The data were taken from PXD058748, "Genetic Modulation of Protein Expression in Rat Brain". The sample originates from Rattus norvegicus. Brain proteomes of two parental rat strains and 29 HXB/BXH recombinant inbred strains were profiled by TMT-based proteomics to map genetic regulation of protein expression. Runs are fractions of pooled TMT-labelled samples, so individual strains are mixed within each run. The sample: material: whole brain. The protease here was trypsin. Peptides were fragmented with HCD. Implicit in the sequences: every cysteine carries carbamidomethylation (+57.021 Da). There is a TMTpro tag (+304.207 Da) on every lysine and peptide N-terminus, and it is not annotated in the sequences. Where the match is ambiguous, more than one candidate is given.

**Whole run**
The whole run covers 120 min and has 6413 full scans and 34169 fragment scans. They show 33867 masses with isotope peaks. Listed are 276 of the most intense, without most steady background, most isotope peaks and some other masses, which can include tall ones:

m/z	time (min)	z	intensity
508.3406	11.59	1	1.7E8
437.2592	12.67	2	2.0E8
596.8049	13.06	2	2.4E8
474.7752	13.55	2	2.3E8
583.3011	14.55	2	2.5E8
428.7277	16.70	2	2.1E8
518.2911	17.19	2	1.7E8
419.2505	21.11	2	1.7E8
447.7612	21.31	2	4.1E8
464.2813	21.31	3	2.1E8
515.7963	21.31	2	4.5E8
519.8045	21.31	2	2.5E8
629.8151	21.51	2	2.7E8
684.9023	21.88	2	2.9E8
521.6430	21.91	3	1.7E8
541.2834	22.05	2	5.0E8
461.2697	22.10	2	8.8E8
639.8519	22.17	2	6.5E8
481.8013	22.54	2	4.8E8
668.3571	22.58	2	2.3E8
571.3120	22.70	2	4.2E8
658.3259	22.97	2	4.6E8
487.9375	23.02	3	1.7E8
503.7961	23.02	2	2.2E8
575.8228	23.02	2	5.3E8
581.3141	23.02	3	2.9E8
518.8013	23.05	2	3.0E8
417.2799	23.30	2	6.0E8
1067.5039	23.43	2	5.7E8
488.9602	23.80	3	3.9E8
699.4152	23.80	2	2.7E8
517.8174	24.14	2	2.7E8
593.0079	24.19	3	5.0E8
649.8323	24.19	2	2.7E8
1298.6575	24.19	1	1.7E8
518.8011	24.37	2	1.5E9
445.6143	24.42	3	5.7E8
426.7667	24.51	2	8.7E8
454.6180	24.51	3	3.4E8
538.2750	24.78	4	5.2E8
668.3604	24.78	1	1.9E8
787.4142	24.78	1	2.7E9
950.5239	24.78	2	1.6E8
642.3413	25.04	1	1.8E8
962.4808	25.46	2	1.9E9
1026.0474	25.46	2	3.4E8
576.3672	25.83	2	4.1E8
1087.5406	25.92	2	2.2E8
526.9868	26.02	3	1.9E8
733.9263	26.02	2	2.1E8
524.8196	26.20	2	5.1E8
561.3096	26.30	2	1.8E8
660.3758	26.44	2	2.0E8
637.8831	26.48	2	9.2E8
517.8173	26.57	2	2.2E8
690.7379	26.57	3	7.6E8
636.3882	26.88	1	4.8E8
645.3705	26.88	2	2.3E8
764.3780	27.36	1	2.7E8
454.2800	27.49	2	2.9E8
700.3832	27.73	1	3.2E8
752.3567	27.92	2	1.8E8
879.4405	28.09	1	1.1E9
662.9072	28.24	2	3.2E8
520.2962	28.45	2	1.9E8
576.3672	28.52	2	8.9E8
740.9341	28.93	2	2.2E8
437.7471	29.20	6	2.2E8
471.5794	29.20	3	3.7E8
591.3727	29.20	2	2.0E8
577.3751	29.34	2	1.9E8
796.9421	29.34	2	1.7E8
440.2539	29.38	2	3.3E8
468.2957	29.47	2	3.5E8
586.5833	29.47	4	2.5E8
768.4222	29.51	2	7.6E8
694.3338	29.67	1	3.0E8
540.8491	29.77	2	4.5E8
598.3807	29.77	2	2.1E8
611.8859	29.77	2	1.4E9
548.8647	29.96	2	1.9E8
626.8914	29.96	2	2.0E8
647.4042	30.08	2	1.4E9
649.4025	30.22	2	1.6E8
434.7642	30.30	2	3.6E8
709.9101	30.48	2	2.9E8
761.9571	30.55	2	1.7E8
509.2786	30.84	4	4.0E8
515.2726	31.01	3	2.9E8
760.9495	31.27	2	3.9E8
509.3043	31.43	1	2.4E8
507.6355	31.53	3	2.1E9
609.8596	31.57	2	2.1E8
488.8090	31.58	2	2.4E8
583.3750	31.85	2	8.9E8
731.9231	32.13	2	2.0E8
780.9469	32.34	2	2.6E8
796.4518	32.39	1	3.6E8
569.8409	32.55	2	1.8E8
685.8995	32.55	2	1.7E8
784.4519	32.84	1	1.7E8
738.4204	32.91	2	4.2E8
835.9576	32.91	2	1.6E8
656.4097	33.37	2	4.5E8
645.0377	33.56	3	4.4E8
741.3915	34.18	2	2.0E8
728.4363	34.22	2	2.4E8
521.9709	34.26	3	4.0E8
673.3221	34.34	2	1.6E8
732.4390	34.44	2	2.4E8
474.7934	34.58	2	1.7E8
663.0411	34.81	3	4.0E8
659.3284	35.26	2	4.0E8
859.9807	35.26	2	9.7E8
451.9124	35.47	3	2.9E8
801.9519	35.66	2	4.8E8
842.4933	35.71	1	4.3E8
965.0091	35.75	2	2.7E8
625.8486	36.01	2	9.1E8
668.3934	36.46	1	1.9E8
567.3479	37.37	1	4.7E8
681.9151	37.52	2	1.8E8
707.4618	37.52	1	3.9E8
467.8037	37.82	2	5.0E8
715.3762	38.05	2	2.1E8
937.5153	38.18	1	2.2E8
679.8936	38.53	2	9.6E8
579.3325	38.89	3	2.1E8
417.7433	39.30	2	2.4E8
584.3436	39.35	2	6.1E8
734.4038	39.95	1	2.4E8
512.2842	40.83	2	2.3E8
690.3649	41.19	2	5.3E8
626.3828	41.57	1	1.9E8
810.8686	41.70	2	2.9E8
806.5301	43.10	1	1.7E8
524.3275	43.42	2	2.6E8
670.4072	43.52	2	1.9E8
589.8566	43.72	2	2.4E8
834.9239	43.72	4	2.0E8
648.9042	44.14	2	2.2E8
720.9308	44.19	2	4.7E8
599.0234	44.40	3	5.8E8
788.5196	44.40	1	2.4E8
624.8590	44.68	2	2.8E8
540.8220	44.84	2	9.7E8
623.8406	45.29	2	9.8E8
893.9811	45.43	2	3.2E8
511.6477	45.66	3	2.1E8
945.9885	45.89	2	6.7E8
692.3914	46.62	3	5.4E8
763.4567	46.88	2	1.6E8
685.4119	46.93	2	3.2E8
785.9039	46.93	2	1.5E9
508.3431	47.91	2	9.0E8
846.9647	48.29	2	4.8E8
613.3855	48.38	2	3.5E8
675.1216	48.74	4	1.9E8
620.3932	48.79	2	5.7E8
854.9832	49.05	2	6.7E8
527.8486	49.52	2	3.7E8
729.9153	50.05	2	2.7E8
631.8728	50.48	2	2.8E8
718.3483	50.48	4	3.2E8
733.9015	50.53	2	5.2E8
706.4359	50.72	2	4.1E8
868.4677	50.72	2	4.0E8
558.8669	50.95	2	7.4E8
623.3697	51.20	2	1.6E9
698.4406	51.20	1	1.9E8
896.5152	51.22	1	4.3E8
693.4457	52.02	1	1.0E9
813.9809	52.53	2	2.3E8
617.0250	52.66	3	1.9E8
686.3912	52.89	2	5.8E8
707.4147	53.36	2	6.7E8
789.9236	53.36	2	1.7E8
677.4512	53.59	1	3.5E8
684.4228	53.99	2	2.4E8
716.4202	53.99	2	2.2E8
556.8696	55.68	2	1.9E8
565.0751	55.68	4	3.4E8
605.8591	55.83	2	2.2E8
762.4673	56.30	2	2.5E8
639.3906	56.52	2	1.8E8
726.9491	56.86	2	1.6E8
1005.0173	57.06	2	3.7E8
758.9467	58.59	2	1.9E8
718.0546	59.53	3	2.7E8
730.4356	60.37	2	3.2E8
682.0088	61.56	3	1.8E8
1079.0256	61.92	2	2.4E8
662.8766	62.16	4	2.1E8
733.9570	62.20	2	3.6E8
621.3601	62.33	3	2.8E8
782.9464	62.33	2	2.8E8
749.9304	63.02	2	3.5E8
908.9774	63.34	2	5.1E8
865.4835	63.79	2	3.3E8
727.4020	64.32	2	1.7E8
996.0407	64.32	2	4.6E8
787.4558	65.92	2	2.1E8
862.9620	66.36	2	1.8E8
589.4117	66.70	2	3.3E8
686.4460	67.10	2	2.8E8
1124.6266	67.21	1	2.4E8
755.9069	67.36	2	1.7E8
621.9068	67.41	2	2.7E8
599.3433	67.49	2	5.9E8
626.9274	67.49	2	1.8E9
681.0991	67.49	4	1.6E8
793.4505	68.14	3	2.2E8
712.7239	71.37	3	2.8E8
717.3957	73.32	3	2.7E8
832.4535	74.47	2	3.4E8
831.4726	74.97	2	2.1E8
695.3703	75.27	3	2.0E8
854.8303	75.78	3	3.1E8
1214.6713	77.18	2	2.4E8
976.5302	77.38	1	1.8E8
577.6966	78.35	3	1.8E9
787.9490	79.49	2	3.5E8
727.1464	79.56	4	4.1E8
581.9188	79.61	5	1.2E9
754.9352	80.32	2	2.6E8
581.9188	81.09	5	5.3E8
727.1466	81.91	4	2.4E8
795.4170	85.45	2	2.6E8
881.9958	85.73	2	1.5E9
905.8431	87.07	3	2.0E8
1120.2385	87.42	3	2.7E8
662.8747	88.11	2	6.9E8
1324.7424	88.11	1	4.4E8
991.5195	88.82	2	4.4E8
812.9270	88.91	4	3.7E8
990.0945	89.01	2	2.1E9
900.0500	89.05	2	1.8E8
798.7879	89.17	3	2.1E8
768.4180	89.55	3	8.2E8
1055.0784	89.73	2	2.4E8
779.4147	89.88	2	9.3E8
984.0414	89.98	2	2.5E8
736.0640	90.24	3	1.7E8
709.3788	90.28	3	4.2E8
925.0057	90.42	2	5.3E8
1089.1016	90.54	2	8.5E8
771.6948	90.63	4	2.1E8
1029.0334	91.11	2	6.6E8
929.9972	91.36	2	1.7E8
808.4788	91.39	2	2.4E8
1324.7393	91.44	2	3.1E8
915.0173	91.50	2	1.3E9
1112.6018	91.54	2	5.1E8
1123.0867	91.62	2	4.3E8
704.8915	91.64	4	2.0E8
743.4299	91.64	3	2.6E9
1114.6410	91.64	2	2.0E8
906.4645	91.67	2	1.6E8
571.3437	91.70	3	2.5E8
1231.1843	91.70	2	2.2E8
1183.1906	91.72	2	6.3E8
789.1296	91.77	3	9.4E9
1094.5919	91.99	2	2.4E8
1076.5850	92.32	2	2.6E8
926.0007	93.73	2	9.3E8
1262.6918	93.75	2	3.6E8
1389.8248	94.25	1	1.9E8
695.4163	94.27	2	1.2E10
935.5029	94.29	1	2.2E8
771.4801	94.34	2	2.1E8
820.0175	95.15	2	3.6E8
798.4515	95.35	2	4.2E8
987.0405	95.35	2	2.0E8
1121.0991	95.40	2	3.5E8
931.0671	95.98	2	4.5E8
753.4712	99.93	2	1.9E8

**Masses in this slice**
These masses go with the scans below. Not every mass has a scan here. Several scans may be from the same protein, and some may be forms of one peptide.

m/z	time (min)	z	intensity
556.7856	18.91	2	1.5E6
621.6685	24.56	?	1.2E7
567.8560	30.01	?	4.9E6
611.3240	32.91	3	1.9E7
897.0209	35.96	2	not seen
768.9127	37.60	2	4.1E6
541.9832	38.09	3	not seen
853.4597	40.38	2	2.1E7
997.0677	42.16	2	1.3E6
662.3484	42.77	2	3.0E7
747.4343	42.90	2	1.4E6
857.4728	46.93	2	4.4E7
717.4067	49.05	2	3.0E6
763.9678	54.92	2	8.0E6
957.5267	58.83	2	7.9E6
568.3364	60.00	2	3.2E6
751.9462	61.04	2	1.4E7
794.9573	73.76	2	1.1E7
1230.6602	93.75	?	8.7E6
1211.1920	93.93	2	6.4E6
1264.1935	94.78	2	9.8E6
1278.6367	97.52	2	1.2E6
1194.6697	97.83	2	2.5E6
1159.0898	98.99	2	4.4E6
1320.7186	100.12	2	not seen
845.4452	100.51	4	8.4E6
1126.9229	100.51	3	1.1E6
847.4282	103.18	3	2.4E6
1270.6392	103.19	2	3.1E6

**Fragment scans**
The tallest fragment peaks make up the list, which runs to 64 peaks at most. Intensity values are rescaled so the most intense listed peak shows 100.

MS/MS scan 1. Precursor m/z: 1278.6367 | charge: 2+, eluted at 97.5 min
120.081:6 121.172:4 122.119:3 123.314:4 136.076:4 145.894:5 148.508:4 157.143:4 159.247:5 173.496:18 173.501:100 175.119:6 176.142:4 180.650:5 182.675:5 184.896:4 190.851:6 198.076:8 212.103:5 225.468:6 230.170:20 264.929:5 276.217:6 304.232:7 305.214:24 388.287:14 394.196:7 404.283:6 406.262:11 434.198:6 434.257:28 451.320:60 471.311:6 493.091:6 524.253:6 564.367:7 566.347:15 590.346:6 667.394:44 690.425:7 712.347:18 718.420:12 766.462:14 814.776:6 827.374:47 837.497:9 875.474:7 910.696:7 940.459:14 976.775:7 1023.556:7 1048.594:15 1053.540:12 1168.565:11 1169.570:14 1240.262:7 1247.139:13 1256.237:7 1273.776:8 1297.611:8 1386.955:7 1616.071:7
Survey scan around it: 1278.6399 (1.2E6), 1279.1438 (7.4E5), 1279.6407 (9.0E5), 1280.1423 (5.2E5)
Ions assigned: {"451.320": "y1+", "566.347": "y2+", "667.394": "y3+", "766.462": "y4+", "837.497": "y5+", "434.257": "b1+", "712.347": "b3+", "827.374": "b4+", "940.459": "b5+", "1053.540": "b6+", "1168.565": "b7+", "1297.611": "b8+", "1048.594": "y7-CH4SO+", "406.262": "a1+", "120.081": "imm(F)", "136.076": "imm(Y)", "305.214": "whole tag", "1169.570": "b7+ M+1"}
Proposed peptides:
1. EYDDLLDEFM[+15.9949]QAVTDK (prob. 99%)
Source protein: Malic enzyme (Me3, A0A0G2K4C6)

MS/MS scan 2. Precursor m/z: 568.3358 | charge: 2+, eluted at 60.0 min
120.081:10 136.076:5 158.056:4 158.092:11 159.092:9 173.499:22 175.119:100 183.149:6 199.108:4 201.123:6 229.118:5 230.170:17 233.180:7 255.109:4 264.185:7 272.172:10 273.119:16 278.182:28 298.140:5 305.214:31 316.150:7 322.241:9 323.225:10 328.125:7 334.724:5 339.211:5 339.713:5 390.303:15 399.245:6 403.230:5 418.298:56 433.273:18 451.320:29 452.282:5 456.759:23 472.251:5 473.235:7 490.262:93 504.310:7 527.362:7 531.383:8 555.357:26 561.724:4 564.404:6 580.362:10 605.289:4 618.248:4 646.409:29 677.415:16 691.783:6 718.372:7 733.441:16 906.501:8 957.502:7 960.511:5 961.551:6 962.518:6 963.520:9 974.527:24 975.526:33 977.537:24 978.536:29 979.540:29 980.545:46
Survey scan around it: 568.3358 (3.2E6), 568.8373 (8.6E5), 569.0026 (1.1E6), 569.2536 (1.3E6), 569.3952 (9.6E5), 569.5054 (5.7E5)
Ions assigned: {"175.119": "y1+", "403.230": "y3+", "490.262": "y4+", "605.289": "y5+", "718.372": "y6+", "418.298": "b1+", "531.383": "b2+", "646.409": "b3+", "733.441": "b4+", "961.551": "b6+", "158.092": "y1-NH3+", "273.119": "y2-NH3+", "472.251": "y4-H2O+", "473.235": "y4-NH3+", "390.303": "a1+", "298.140": "int. LDS-H2O", "316.150": "int. LDS", "305.214": "whole tag"}
Proposed peptides:
1. ILDSLDR (prob. 90%)
Source protein: Similar to aldo-keto reductase family 1, member C12 (Predicted) (Akr1c19, A6JLP3)

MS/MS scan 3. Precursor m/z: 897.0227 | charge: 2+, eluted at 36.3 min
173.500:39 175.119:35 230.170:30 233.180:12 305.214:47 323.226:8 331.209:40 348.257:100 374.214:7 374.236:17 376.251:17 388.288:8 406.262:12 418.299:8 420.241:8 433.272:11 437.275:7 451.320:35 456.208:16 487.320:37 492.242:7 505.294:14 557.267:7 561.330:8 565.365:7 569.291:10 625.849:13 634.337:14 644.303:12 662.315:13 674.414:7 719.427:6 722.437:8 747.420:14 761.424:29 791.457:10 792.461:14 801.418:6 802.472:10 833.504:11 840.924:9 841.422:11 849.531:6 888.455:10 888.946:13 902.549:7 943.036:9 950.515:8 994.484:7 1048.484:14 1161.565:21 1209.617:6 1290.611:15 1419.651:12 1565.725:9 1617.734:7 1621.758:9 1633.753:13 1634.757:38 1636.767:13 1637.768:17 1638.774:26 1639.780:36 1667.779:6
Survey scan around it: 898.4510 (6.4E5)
Ions assigned: {"451.320": "y1+", "565.365": "y2+", "791.457": "y4+", "433.272": "b1+", "561.330": "b2+", "674.414": "b3+", "802.472": "b4+", "305.214": "whole tag"}
Proposed peptides:
1. QQLQVTPENK (prob. 80%)
2. anything else (prob. 20%)
Source protein: BTB domain containing 2 (Btbd2, F1M311), if the peptide is right
Likely also present: AEELCSQVNEGVR (2+, m/z 897.95): y1+ 175.119, y3+ 331.209, b2+ 505.294, b3+ 634.337, b4+ 747.420, y7+ 801.418, y8+ 888.455, b6+ 994.484, y9+ 1048.484, y10+ 1161.565, y11+ 1290.611, y12+ 1419.651

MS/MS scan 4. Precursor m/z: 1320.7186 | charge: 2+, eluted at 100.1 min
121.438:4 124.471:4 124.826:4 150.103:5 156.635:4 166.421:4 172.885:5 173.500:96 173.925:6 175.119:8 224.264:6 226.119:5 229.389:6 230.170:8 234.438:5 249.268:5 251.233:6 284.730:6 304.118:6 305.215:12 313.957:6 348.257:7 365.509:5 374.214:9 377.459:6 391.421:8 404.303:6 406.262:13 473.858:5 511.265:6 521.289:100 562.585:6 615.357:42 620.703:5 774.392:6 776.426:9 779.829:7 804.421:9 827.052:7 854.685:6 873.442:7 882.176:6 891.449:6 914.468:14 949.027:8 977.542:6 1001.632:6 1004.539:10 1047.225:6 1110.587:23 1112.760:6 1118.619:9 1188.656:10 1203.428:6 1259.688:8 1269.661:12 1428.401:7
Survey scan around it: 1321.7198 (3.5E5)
Ions assigned: {"175.119": "y1+", "374.214": "y3+", "615.357": "y5+", "914.468": "y8+", "1110.587": "y10+", "406.262": "b1+", "521.289": "b2+", "804.421": "b4+", "891.449": "b5+", "1004.539": "b6+", "1188.656": "b8+", "1259.688": "b9+", "873.442": "b5-H2O+", "776.426": "a4+", "305.215": "whole tag"}
Proposed peptides:
1. TDPWSLLAALGTPVPSDLQAQR (prob. 99%)
Source protein: SKI2 subunit of superkiller complex (Skic2, A0ABK0KVJ4)

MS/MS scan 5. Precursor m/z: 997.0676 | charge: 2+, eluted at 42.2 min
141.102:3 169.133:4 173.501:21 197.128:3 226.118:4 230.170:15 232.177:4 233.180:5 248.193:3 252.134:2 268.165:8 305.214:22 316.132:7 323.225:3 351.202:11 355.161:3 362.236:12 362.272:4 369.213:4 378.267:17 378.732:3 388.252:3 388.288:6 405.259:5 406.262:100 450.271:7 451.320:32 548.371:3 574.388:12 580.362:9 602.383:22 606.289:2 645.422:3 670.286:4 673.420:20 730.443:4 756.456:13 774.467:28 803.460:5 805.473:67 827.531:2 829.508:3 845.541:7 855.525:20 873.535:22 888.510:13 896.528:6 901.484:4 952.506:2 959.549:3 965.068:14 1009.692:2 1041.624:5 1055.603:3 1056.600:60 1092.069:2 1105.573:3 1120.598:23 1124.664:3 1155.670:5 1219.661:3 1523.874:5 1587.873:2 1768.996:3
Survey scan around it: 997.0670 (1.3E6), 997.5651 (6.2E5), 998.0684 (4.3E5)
Ions assigned: {"451.320": "y1+", "580.362": "y2+", "805.473": "y4+", "952.506": "y5+", "1120.598": "y7+", "1219.661": "y8+", "1587.873": "y12+", "406.262": "b1+", "602.383": "b3+", "673.420": "b4+", "774.467": "b5+", "873.535": "b6+", "1041.624": "b8+", "888.510": "y5-CH4SO+", "959.549": "y6-CH4SO+", "1056.600": "y7-CH4SO+", "1155.670": "y8-CH4SO+", "1523.874": "y12-CH4SO+", "756.456": "b5-H2O+", "855.525": "b6-H2O+", "1124.664": "b9-CH4SO+", "378.267": "a1+", "574.388": "a3+", "645.422": "a4+", "845.541": "a6+", "965.068": "p-CH4SO++", "169.133": "int. PV-CO", "197.128": "int. PV", "226.118": "int. PQ", "268.165": "int. PVA", "316.132": "int. PAM[+15.9949]", "355.161": "int. PQE", "369.213": "int. PVAT", "670.286": "int. PAM[+15.9949]PQE", "305.214": "whole tag"}
Proposed peptides:
1. TPVATVPAM[+15.9949]PQEK (prob. 99%)
Source protein: Ribosome-binding protein 1 (Rrbp1, F1M853)

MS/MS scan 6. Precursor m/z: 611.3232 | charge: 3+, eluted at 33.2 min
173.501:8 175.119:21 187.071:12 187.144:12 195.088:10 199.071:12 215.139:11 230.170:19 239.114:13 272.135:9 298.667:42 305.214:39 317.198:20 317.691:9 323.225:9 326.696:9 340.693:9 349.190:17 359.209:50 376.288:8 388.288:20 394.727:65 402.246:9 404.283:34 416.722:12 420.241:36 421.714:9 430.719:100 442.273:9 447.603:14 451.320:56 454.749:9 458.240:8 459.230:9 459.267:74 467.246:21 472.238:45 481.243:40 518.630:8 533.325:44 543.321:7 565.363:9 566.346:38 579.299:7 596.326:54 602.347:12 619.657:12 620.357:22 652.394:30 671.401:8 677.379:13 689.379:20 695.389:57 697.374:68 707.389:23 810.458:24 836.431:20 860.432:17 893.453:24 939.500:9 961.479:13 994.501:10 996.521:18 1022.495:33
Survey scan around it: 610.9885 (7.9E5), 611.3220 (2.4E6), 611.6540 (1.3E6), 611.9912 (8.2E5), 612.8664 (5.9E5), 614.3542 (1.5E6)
Ions assigned: {"175.119": "y1+", "402.246": "y3+", "459.267": "y4+", "596.326": "y5+", "298.667": "y5++", "697.374": "y6+", "349.190": "y6++", "810.458": "y7+", "939.500": "y8+", "996.521": "y9+", "404.283": "b1+", "533.325": "b2+", "620.357": "b3+", "707.389": "b4+", "836.431": "b5+", "893.453": "b6+", "1022.495": "b7+", "272.135": "y2-NH3+", "579.299": "y5-NH3+", "602.347": "b3-H2O+", "689.379": "b4-H2O+", "376.288": "a1+", "994.501": "a7+", "481.243": "int. EITH", "305.214": "whole tag"}
Proposed peptides:
1. VESSEGEITHGLNR (prob. 99%)
Source protein: SR-related CTD-associated factor 11 (Scaf11, A0A8I6GKB6)

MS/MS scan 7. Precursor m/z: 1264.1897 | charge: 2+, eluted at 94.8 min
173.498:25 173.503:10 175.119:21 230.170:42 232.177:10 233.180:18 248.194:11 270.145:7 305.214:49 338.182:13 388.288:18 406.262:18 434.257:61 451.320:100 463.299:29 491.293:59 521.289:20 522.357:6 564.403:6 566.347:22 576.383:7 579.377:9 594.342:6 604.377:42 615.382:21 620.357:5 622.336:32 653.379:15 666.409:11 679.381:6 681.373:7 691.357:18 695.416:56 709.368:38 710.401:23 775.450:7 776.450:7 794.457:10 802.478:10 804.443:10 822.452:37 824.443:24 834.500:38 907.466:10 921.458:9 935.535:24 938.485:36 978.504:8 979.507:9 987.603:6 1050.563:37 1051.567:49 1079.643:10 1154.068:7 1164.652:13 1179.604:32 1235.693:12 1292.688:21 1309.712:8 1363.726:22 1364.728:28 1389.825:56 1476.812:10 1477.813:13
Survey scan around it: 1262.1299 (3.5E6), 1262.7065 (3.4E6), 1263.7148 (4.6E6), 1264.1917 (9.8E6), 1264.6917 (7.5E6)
Ions assigned: {"451.320": "y1+", "566.347": "y2+", "653.379": "y3+", "710.401": "y4+", "824.443": "y5+", "938.485": "y6+", "1051.567": "y7+", "1164.652": "y8+", "1235.693": "y9+", "1477.813": "y11+", "434.257": "b1+", "521.289": "b2+", "622.336": "b3+", "709.368": "b4+", "822.452": "b5+", "935.535": "b6+", "1050.563": "b7+", "1179.604": "b8+", "1292.688": "b9+", "1363.726": "b10+", "1476.812": "b11+", "921.458": "y6-NH3+", "691.357": "b4-H2O+", "804.443": "b5-H2O+", "406.262": "a1+", "594.342": "a3+", "681.373": "a4+", "794.457": "a5+", "305.214": "whole tag", "1364.728": "b10+ M+1"}
Proposed peptides:
1. ESTSLLDELALINNGSDK (prob. 99%)
Source protein: SEC14 domain and spectrin repeat-containing protein 1 (Sestd1, B5DFL9)
Likely also present: WLPTPATFPVYDPASGAK (2+, m/z 1263.70): y2+ 522.357, y3+ 579.377, b2+ 604.377, y4+ 666.409, b4+ 802.478, y6+ 834.500

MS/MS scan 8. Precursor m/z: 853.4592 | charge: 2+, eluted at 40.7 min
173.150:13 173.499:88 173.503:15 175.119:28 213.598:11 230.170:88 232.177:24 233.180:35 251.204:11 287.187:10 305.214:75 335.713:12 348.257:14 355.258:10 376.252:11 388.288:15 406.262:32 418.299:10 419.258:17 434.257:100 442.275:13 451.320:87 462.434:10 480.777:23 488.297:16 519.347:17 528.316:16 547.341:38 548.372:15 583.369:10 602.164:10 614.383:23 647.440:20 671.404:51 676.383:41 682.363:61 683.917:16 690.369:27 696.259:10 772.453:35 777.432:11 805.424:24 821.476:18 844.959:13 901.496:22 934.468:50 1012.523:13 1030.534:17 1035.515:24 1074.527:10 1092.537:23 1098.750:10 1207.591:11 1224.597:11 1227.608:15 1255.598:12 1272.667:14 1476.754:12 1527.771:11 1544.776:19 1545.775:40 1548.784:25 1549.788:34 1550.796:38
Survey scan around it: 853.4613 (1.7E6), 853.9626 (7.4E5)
Ions assigned: {"451.320": "y1+", "614.383": "y2+", "671.404": "y3+", "772.453": "y4+", "901.496": "y5+", "1030.534": "y6+", "1272.667": "y8+", "434.257": "b1+", "547.341": "b2+", "676.383": "b3+", "805.424": "b4+", "934.468": "b5+", "1035.515": "b6+", "1092.537": "b7+", "1255.598": "b8+", "1012.523": "y6-H2O+", "1074.527": "b7-H2O+", "406.262": "a1+", "519.347": "a2+", "777.432": "a4+", "1227.608": "a8+", "305.214": "whole tag"}
Proposed peptides:
1. ELEEETGYK (prob. 99%)
Source protein: ADP-sugar pyrophosphatase (Nudt5, Q6AY63)

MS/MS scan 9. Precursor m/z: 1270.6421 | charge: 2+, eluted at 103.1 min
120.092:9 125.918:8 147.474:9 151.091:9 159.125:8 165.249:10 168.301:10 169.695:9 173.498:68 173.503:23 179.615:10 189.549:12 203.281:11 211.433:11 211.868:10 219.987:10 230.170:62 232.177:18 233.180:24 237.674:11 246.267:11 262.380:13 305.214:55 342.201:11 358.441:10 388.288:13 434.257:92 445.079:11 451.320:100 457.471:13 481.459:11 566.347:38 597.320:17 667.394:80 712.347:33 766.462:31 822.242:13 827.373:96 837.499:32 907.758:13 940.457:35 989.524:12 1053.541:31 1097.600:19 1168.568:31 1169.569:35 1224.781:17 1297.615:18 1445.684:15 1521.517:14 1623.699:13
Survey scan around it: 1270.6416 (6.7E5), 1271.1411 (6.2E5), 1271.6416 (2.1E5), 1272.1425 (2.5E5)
Compared with scan 1, this peptide measures about 15.99 Da lighter. Recurring here: scan 1's b6+, b7+, b8+, y1+, y2+, y3+, y4+ and y5+.
Ions assigned: {"451.320": "y1+", "566.347": "y2+", "667.394": "y3+", "766.462": "y4+", "837.499": "y5+", "434.257": "b1+", "597.320": "b2+", "712.347": "b3+", "827.373": "b4+", "940.457": "b5+", "1053.541": "b6+", "1168.568": "b7+", "1297.615": "b8+", "342.201": "int. DLL", "305.214": "whole tag", "1169.569": "b7+ M+1"}
Proposed peptides:
1. EYDDLLDEFMQAVTDK (prob. 99%)
Source protein: Malic enzyme (Me3, A0A0G2K4C6)

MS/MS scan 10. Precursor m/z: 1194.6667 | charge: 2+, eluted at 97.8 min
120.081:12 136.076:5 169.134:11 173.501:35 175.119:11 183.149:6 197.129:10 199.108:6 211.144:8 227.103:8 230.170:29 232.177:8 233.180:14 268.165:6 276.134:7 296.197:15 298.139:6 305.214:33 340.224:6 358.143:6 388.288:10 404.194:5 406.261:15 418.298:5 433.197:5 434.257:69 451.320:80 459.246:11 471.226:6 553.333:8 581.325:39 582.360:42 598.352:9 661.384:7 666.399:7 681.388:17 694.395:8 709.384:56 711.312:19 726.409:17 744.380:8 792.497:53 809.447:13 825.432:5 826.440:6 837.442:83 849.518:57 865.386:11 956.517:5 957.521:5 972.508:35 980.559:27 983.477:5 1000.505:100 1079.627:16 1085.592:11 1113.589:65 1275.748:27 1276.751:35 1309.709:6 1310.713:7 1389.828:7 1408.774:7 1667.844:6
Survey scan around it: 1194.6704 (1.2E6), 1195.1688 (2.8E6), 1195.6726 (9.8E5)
Ions assigned: {"451.320": "y1+", "582.360": "y2+", "792.497": "y4+", "849.518": "y5+", "980.559": "y6+", "1079.627": "y7+", "1275.748": "y9+", "434.257": "b1+", "581.325": "b2+", "709.384": "b3+", "837.442": "b4+", "1000.505": "b5+", "1113.589": "b6+", "1309.709": "b8+", "1408.774": "b9+", "983.477": "b5-NH3+", "406.261": "a1+", "553.333": "a2+", "681.388": "a3+", "809.447": "a4+", "972.508": "a5+", "1085.592": "a6+", "169.134": "int. PV-CO", "183.149": "int. LP-CO", "197.129": "int. PV", "211.144": "int. LP", "268.165": "int. GPL", "276.134": "int. FQ", "296.197": "int. PVV", "404.194": "int. FQQ", "120.081": "imm(F)", "136.076": "imm(Y)", "305.214": "whole tag", "1276.751": "y9+ M+1", "1310.713": "b8+ M+1"}
Proposed peptides:
1. EFQQYLPVVMGPLMK (prob. 99%)
Source protein: Importin 5 (Ipo5, A0ABK0LAL4)

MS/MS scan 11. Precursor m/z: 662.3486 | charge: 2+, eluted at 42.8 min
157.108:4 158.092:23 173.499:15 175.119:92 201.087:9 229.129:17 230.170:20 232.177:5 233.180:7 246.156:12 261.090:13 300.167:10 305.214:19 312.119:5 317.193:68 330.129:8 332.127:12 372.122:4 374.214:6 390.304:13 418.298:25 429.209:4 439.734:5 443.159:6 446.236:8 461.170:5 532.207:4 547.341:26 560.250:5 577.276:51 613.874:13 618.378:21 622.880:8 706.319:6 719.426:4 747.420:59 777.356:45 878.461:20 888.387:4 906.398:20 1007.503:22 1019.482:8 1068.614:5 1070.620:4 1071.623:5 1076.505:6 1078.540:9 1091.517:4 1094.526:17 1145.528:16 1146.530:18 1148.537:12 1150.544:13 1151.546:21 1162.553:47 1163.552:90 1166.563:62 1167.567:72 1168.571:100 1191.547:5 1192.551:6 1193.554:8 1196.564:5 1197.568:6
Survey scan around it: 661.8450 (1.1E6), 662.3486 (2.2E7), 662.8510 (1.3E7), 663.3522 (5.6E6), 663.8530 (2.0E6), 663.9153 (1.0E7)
Ions assigned: {"175.119": "y1+", "246.156": "y2+", "317.193": "y3+", "446.236": "y4+", "577.276": "y5+", "706.319": "y6+", "777.356": "y7+", "906.398": "y8+", "418.298": "b1+", "547.341": "b2+", "618.378": "b3+", "747.420": "b4+", "878.461": "b5+", "1007.503": "b6+", "1078.540": "b7+", "157.108": "y1-H2O+", "158.092": "y1-NH3+", "229.129": "y2-NH3+", "300.167": "y3-NH3+", "429.209": "y4-NH3+", "560.250": "y5-NH3+", "888.387": "y8-H2O+", "390.304": "a1+", "719.426": "a4+", "201.087": "int. EA", "261.090": "int. EM", "312.119": "int. EAE-H2O", "330.129": "int. EAE", "332.127": "int. AEM", "461.170": "int. EAEM", "305.214": "whole tag"}
Proposed peptides:
1. LEAEMEAAR (prob. 99%)
Source protein: Paraspeckle component 1 (Pspc1, Q4KLH4)

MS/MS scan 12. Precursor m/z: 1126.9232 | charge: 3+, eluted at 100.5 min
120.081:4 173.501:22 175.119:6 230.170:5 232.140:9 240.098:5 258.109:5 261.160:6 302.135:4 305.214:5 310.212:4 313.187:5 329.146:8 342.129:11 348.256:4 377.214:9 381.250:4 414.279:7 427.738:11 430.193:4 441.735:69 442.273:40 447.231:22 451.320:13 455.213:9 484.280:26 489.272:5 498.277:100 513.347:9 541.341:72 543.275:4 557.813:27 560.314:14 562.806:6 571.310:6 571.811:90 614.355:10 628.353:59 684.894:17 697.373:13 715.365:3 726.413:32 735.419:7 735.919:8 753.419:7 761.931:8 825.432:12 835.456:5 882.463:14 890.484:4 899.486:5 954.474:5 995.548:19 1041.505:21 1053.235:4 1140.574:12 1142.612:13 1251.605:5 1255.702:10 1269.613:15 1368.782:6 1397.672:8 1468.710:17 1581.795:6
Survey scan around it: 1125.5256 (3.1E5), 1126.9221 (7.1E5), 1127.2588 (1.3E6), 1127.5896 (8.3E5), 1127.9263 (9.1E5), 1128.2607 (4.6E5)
Ions assigned: {"175.119": "y1+", "232.140": "y2+", "447.231": "y4+", "560.314": "y5+", "697.373": "y6+", "825.432": "y7+", "954.474": "y8+", "1041.505": "y9+", "1140.574": "y10+", "1269.613": "y11+", "1397.672": "y12+", "1468.710": "y13+", "1581.795": "y14+", "442.273": "b1+", "541.341": "b2+", "753.419": "b4+", "377.214": "b4++", "882.463": "b5+", "441.735": "b5++", "995.548": "b6+", "498.277": "b6++", "1142.612": "b7+", "571.811": "b7++", "1255.702": "b8+", "628.353": "b8++", "1368.782": "b9+", "684.894": "b9++", "735.419": "b10++", "835.456": "b12++", "899.486": "b13++", "1251.605": "y11-H2O+", "489.272": "b6-H2O++", "562.806": "b7-H2O++", "726.413": "b10-H2O++", "761.931": "b11-H2O++", "890.484": "b13-H2O++", "414.279": "a1+", "513.347": "a2+", "240.098": "int. EQ-H2O", "258.109": "int. EQ", "261.160": "int. IF", "302.135": "int. TAE", "313.187": "int. QIA", "329.146": "int. AEQ", "342.129": "int. PDE", "430.193": "int. TAEQ", "455.213": "int. PDEI", "715.365": "int. PDEIFL", "120.081": "imm(F)", "305.214": "whole tag", "735.919": "b10++ M+1"}
Proposed peptides:
1. HVPDEIFLLTAEQIAQEVSEQHLSQGR (prob. 99%)
Source protein: Malic enzyme (Me3, A0A0G2K4C6)

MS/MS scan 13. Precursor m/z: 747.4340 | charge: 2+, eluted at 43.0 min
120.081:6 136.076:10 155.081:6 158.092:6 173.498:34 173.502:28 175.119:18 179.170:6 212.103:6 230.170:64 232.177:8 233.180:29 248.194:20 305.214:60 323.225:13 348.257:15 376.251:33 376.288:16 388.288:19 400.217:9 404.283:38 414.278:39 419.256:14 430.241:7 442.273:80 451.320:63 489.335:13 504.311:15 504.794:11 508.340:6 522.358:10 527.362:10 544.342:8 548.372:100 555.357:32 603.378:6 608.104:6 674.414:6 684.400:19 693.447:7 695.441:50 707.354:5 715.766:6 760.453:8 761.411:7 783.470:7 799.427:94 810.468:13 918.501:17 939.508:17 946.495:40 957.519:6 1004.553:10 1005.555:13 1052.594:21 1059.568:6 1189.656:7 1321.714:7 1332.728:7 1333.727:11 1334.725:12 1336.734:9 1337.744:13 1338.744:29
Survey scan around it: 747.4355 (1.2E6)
Ions assigned: {"451.320": "y1+", "548.372": "y2+", "695.441": "y3+", "810.468": "y4+", "939.508": "y5+", "1052.594": "y6+", "442.273": "b1+", "555.357": "b2+", "684.400": "b3+", "799.427": "b4+", "400.217": "b4++", "946.495": "b5+", "414.278": "a1+", "527.362": "a2+", "918.501": "a5+", "120.081": "imm(F)", "305.214": "whole tag"}
Proposed peptides:
1. HLEDFPK (prob. 99%)
Source protein: Small ribosomal subunit protein mS31 (Mrps31, B0BN56)

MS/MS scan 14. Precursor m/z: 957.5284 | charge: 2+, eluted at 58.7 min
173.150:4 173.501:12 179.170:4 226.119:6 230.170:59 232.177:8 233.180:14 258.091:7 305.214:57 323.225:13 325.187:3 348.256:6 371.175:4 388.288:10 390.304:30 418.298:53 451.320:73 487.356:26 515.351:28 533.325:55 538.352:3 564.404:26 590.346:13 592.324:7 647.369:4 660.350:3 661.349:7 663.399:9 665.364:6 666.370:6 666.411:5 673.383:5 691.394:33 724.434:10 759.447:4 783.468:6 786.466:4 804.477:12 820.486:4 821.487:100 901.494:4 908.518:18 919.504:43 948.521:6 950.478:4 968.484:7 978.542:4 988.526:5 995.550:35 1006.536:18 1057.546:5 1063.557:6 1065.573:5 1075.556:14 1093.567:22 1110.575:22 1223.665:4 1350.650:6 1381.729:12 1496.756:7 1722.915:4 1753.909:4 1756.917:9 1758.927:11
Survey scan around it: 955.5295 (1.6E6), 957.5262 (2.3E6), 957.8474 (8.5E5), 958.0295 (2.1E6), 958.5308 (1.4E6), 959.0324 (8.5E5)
Ions assigned: {"451.320": "y1+", "564.404": "y2+", "724.434": "y3+", "821.487": "y4+", "908.518": "y5+", "995.550": "y6+", "1110.575": "y7+", "1223.665": "y8+", "1381.729": "y10+", "1496.756": "y11+", "418.298": "b1+", "533.325": "b2+", "590.346": "b3+", "691.394": "b4+", "804.477": "b5+", "919.504": "b6+", "1006.536": "b7+", "1093.567": "b8+", "1350.650": "b10+", "673.383": "b4-H2O+", "786.466": "b5-H2O+", "901.494": "b6-H2O+", "988.526": "b7-H2O+", "1075.556": "b8-H2O+", "390.304": "a1+", "663.399": "a4+", "978.542": "a7+", "1065.573": "a8+", "948.521": "p-H2O++", "258.091": "int. PC", "371.175": "int. PCL", "305.214": "whole tag"}
Proposed peptides:
1. IDGTIDSSPCLK (prob. 99%)
Source protein: Ryanodine receptor 2 (Ryr2, B0LPN4)

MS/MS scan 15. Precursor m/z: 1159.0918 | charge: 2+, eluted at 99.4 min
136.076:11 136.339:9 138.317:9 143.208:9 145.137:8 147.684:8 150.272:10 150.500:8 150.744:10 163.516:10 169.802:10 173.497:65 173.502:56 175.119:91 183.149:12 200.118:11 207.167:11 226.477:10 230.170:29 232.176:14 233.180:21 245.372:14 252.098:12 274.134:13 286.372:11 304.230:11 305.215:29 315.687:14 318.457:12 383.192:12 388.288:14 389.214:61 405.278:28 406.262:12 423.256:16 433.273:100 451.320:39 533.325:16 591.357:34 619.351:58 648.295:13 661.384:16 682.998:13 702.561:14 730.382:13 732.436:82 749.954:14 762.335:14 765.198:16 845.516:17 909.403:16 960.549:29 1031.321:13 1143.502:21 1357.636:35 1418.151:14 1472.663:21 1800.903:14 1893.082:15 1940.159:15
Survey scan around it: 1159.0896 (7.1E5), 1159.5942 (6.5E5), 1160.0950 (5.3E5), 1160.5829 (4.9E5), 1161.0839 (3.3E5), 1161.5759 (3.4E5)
Ions assigned: {"175.119": "y1+", "389.214": "y3+", "648.295": "y6+", "762.335": "y7+", "909.403": "y8+", "1143.502": "y10+", "1357.636": "y12+", "1472.663": "y13+", "433.273": "b1+", "619.351": "b2+", "732.436": "b3+", "845.516": "b4+", "960.549": "b5+", "405.278": "a1+", "591.357": "a2+", "136.076": "imm(Y)", "305.215": "whole tag"}
Proposed peptides:
1. QWLIDTLYAFNSGDVDR (prob. 99%)
Source protein: 26S proteasome non-ATPase regulatory subunit 13 (Psmd13, B0BN93)

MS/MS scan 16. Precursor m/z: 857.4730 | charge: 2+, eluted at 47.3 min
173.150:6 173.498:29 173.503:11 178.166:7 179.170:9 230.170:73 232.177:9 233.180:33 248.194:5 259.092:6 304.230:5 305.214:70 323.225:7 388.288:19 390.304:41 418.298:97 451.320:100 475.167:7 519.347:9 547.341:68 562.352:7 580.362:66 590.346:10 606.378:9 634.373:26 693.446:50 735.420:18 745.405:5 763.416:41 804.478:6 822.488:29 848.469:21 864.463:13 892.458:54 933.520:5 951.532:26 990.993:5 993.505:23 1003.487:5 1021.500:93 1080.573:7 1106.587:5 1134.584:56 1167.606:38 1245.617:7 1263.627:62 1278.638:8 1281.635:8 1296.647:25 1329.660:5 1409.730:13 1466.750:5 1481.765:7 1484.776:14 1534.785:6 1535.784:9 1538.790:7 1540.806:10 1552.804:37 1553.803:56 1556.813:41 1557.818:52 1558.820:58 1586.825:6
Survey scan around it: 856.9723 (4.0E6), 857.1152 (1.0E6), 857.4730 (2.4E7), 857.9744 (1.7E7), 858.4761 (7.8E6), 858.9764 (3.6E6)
Ions assigned: {"451.320": "y1+", "580.362": "y2+", "693.446": "y3+", "822.488": "y4+", "951.532": "y5+", "1080.573": "y6+", "1167.606": "y7+", "1296.647": "y8+", "418.298": "b1+", "547.341": "b2+", "634.373": "b3+", "763.416": "b4+", "892.458": "b5+", "1021.500": "b6+", "1134.584": "b7+", "1263.627": "b8+", "562.352": "y2-H2O+", "804.478": "y4-H2O+", "933.520": "y5-H2O+", "1278.638": "y8-H2O+", "745.405": "b4-H2O+", "1003.487": "b6-H2O+", "1245.617": "b8-H2O+", "390.304": "a1+", "519.347": "a2+", "606.378": "a3+", "735.420": "a4+", "864.463": "a5+", "993.505": "a6+", "1106.587": "a7+", "848.469": "p-H2O++", "259.092": "int. EE", "475.167": "int. ESEE", "305.214": "whole tag"}
Proposed peptides:
1. LESEEELEK (prob. 99%)
Source protein: Metaxin-1 (Mtx1, A0A0G2JU49)

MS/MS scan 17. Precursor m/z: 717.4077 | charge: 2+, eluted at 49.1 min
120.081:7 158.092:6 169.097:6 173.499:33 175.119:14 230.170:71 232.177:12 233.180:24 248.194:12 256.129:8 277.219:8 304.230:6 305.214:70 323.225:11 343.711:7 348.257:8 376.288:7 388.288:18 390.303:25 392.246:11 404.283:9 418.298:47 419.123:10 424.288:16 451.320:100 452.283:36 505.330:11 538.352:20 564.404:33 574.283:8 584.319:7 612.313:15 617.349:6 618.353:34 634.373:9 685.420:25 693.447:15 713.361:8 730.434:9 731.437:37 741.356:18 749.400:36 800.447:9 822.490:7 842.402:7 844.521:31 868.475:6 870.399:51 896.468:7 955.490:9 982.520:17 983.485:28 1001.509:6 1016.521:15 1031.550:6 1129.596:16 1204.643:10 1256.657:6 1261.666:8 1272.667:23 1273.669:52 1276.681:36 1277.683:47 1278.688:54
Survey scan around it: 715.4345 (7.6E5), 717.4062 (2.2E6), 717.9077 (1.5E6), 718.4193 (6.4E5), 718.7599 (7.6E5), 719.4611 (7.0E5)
Ions assigned: {"451.320": "y1+", "538.352": "y2+", "685.420": "y3+", "800.447": "y4+", "1016.521": "y6+", "418.298": "b1+", "505.330": "b2+", "634.373": "b3+", "749.400": "b4+", "896.468": "b5+", "390.303": "a1+", "868.475": "a5+", "120.081": "imm(F)", "305.214": "whole tag"}
Proposed peptides:
1. ISEDFSK (prob. 99%)
Source protein: SKI2 subunit of superkiller complex (Skic2, A0ABK0KVJ4)

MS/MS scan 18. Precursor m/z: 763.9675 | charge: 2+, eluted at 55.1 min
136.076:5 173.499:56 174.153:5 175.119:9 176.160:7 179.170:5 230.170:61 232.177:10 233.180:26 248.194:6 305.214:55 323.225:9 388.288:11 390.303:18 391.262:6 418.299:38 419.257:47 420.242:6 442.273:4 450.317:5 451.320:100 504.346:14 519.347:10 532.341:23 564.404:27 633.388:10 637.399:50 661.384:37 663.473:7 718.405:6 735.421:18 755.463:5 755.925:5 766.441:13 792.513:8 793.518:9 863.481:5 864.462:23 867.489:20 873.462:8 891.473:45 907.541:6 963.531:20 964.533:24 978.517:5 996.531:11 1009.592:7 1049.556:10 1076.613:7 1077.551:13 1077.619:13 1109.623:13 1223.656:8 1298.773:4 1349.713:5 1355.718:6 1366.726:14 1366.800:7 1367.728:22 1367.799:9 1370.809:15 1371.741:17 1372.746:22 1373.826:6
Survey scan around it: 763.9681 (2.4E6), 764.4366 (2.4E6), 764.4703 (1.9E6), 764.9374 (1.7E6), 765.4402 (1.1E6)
Ions assigned: {"451.320": "y1+", "564.404": "y2+", "663.473": "y3+", "792.513": "y4+", "907.541": "y5+", "418.299": "b1+", "519.347": "b2+", "735.421": "b4+", "864.462": "b5+", "963.531": "b6+", "1076.613": "b7+", "390.303": "a1+", "305.214": "whole tag", "964.533": "b6+ M+1"}
Proposed peptides:
1. LTTDEVIK (prob. 99%)
Source protein: Protein phosphatase 1G (Ppm1g, F1LNI5)

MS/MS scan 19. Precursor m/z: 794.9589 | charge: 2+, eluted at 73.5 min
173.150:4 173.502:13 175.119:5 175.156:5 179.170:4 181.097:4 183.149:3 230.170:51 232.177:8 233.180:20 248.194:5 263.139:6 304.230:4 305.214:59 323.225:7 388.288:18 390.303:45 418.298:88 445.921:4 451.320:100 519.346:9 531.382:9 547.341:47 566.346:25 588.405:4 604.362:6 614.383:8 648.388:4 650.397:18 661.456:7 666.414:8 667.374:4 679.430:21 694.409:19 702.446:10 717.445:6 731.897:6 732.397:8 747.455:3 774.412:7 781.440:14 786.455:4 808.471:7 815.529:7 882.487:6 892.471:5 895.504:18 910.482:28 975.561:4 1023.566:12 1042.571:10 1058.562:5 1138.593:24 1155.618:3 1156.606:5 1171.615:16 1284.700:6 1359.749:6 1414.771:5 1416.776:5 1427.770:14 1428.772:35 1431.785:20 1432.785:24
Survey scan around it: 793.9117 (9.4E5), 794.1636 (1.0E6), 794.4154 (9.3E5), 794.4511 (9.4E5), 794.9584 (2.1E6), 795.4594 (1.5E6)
Ions assigned: {"451.320": "y1+", "566.346": "y2+", "679.430": "y3+", "808.471": "y4+", "895.504": "y5+", "1042.571": "y6+", "1171.615": "y7+", "418.298": "b1+", "547.341": "b2+", "694.409": "b3+", "781.440": "b4+", "910.482": "b5+", "1023.566": "b6+", "1138.593": "b7+", "892.471": "b5-H2O+", "390.303": "a1+", "519.346": "a2+", "666.414": "a3+", "882.487": "a5+", "305.214": "whole tag"}
Proposed peptides:
1. IEFSELDK (prob. 99%)
Source protein: Phosphomannomutase (Pmm1, A6HT35)

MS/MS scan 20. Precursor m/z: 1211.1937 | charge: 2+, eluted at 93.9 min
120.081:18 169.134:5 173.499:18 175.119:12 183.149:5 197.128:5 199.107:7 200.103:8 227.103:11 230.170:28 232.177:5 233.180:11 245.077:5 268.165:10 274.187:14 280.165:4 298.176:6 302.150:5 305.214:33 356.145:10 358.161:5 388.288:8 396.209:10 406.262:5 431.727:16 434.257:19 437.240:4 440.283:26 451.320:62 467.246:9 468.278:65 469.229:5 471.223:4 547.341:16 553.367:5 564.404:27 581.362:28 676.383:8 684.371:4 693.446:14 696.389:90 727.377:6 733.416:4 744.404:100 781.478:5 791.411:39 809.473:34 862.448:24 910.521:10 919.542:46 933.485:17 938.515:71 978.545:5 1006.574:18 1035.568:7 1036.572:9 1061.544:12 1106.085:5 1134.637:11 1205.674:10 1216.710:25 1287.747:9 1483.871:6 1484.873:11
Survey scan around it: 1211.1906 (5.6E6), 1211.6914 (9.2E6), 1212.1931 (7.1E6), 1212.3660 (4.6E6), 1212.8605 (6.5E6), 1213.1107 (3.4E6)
Ions assigned: {"451.320": "y1+", "564.404": "y2+", "693.446": "y3+", "919.542": "y5+", "1006.574": "y6+", "1216.710": "y8+", "1287.747": "y9+", "1483.871": "y11+", "468.278": "b1+", "581.362": "b2+", "696.389": "b3+", "809.473": "b4+", "938.515": "b5+", "1035.568": "b6+", "1134.637": "b7+", "1205.674": "b8+", "440.283": "a1+", "553.367": "a2+", "781.478": "a4+", "910.521": "a5+", "169.134": "int. PV-CO", "197.128": "int. PV", "199.107": "int. EP-CO", "227.103": "int. EP", "268.165": "int. PVA", "280.165": "int. PLS-H2O", "298.176": "int. PLS", "356.145": "int. PEE", "358.161": "int. DLE", "469.229": "int. PEEL", "305.214": "whole tag", "1036.572": "b6+ M+1"}
Proposed peptides:
1. YIDLEPVAPLSPEELK (prob. 99%)
Source protein: Pleckstrin homology domain containing A6 (Plekha6, A0A8I6AI30)

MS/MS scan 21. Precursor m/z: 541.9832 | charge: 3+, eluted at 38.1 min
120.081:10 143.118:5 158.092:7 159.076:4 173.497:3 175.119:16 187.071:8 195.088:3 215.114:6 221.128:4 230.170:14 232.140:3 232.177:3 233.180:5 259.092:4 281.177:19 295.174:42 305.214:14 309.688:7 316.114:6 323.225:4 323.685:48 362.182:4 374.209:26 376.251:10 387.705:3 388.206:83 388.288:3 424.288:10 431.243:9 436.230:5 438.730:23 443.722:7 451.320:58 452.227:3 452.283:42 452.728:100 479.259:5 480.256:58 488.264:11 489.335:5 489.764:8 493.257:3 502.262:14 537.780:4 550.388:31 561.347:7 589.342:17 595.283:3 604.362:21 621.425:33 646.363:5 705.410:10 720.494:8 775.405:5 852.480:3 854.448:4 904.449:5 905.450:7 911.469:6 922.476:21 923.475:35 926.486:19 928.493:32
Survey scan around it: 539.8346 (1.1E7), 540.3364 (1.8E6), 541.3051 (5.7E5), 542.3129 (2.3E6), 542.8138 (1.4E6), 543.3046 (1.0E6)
Ions assigned: {"451.320": "y1+", "550.388": "y2+", "621.425": "y3+", "720.494": "y4+", "452.283": "b1+", "589.342": "b2+", "295.174": "b2++", "646.363": "b3+", "323.685": "b3++", "775.405": "b4+", "388.206": "b4++", "904.449": "b5+", "452.728": "b5++", "502.262": "b6++", "537.780": "b7++", "443.722": "b5-H2O++", "493.257": "b6-H2O++", "424.288": "a1+", "561.347": "a2+", "159.076": "int. GE-CO", "187.071": "int. GE", "195.088": "int. HG", "259.092": "int. EE", "316.114": "int. GEE", "120.081": "imm(F)", "305.214": "whole tag"}
Proposed peptides:
1. FHGEEVAVK (prob. 99%)
Source protein: Mitogen-activated protein kinase kinase kinase 12 (Map3k12, Q63796)

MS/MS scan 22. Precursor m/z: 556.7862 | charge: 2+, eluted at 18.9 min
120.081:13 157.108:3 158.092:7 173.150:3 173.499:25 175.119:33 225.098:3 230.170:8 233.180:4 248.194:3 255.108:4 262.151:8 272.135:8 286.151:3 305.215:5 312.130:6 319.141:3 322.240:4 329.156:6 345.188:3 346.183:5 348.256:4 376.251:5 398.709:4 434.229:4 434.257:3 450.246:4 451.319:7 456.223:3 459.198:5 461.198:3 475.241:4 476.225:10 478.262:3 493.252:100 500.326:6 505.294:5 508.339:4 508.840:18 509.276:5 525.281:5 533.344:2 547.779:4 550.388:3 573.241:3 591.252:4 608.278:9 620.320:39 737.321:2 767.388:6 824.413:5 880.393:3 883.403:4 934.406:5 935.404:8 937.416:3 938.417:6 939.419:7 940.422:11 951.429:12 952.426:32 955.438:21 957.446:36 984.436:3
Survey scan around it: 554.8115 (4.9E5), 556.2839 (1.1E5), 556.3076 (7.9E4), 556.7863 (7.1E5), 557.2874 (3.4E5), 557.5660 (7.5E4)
Ions assigned: {"175.119": "y1+", "346.183": "y3+", "493.252": "y4+", "608.278": "y5+", "737.321": "y6+", "376.251": "b1+", "505.294": "b2+", "620.320": "b3+", "767.388": "b4+", "824.413": "b5+", "157.108": "y1-H2O+", "158.092": "y1-NH3+", "272.135": "y2-NH3+", "329.156": "y3-NH3+", "475.241": "y4-H2O+", "476.225": "y4-NH3+", "591.252": "y5-NH3+", "348.256": "a1+", "547.779": "p-H2O++", "319.141": "int. FGN", "120.081": "imm(F)", "305.215": "whole tag"}
Proposed peptides:
1. AEDFGNR (prob. 99%)
Source protein: Endoplasmic reticulum mannosyl-oligosaccharide 1,2-alpha-mannosidase (Man1b1, B2GUY0)

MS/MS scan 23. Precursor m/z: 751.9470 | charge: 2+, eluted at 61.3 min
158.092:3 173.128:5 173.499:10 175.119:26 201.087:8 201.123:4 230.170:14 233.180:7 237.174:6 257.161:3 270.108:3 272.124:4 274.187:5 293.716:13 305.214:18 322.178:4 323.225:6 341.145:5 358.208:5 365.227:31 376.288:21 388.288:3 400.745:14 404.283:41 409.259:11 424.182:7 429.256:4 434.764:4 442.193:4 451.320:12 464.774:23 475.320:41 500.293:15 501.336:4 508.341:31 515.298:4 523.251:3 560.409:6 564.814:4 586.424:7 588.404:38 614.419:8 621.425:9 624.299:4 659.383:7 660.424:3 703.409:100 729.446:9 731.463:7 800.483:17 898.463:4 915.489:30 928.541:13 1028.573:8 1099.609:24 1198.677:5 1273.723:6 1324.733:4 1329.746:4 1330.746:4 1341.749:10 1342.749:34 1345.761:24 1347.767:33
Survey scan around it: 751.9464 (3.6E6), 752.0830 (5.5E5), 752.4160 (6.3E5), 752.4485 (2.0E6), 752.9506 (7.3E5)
Ions assigned: {"175.119": "y1+", "274.187": "y2+", "703.409": "y7+", "915.489": "y9+", "1028.573": "y10+", "1099.609": "y11+", "404.283": "b1+", "475.320": "b2+", "588.404": "b3+", "800.483": "b5+", "928.541": "b7+", "158.092": "y1-NH3+", "257.161": "y2-NH3+", "358.208": "y3-NH3+", "898.463": "y9-NH3+", "376.288": "a1+", "560.409": "a3+", "173.128": "int. TV-CO", "201.123": "int. TV", "270.108": "int. PDG", "341.145": "int. PDGA", "442.193": "int. PDGAT", "305.214": "whole tag"}
Proposed peptides:
1. VALPDGATVTVR (prob. 99%)
Source protein: Sorting nexin-27 (Snx27, Q8K4V4)

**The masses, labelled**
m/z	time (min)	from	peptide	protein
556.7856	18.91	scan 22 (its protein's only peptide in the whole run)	AEDFGNR	Man1b1 (rests on one peptide)
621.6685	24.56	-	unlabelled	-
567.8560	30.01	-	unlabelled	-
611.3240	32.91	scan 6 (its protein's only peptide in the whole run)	VESSEGEITHGLNR	Scaf11 (rests on one peptide)
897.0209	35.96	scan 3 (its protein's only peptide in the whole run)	QQLQVTPENK (uncertain)	Btbd2, if the peptide is right (rests on one peptide)
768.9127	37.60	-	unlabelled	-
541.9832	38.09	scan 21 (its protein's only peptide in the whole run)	FHGEEVAVK	Map3k12 (rests on one peptide)
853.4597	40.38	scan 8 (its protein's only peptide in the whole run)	ELEEETGYK	Nudt5 (rests on one peptide)
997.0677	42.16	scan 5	TPVATVPAM[+15.9949]PQEK	Rrbp1
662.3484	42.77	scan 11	LEAEMEAAR	Pspc1
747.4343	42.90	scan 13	HLEDFPK	Mrps31
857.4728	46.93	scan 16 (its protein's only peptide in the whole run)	LESEEELEK	Mtx1 (rests on one peptide)
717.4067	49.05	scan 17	ISEDFSK	Skic2
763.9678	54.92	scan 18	LTTDEVIK	Ppm1g
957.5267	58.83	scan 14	IDGTIDSSPCLK	Ryr2
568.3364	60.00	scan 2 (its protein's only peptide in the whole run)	ILDSLDR	Akr1c19 (rests on one peptide)
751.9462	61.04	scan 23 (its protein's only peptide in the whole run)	VALPDGATVTVR	Snx27 (rests on one peptide)
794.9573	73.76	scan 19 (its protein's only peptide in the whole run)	IEFSELDK	Pmm1 (rests on one peptide)
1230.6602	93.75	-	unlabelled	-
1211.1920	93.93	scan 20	YIDLEPVAPLSPEELK	Plekha6
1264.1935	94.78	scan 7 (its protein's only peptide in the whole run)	ESTSLLDELALINNGSDK	Sestd1 (rests on one peptide)
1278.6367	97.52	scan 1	EYDDLLDEFM[+15.9949]QAVTDK	Me3
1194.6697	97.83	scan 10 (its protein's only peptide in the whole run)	EFQQYLPVVMGPLMK	Ipo5 (rests on one peptide)
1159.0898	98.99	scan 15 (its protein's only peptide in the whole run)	QWLIDTLYAFNSGDVDR	Psmd13 (rests on one peptide)
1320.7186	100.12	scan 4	TDPWSLLAALGTPVPSDLQAQR	Skic2
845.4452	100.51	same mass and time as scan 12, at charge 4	HVPDEIFLLTAEQIAQEVSEQHLSQGR	Me3
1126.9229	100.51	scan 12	HVPDEIFLLTAEQIAQEVSEQHLSQGR	Me3
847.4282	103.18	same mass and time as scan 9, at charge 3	EYDDLLDEFMQAVTDK	Me3
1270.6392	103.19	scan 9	EYDDLLDEFMQAVTDK	Me3

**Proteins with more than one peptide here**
- Scans 1, 9 and 12: 2 peptides of Malic enzyme (Me3, A0A0G2K4C6). These scans cover residues 309-324 and 561-587 of its 658 residues.
- Scans 4 and 17: 2 peptides of SKI2 subunit of superkiller complex (Skic2, A0ABK0KVJ4). These scans cover residues 85-106 and 938-944 of its 1244 residues.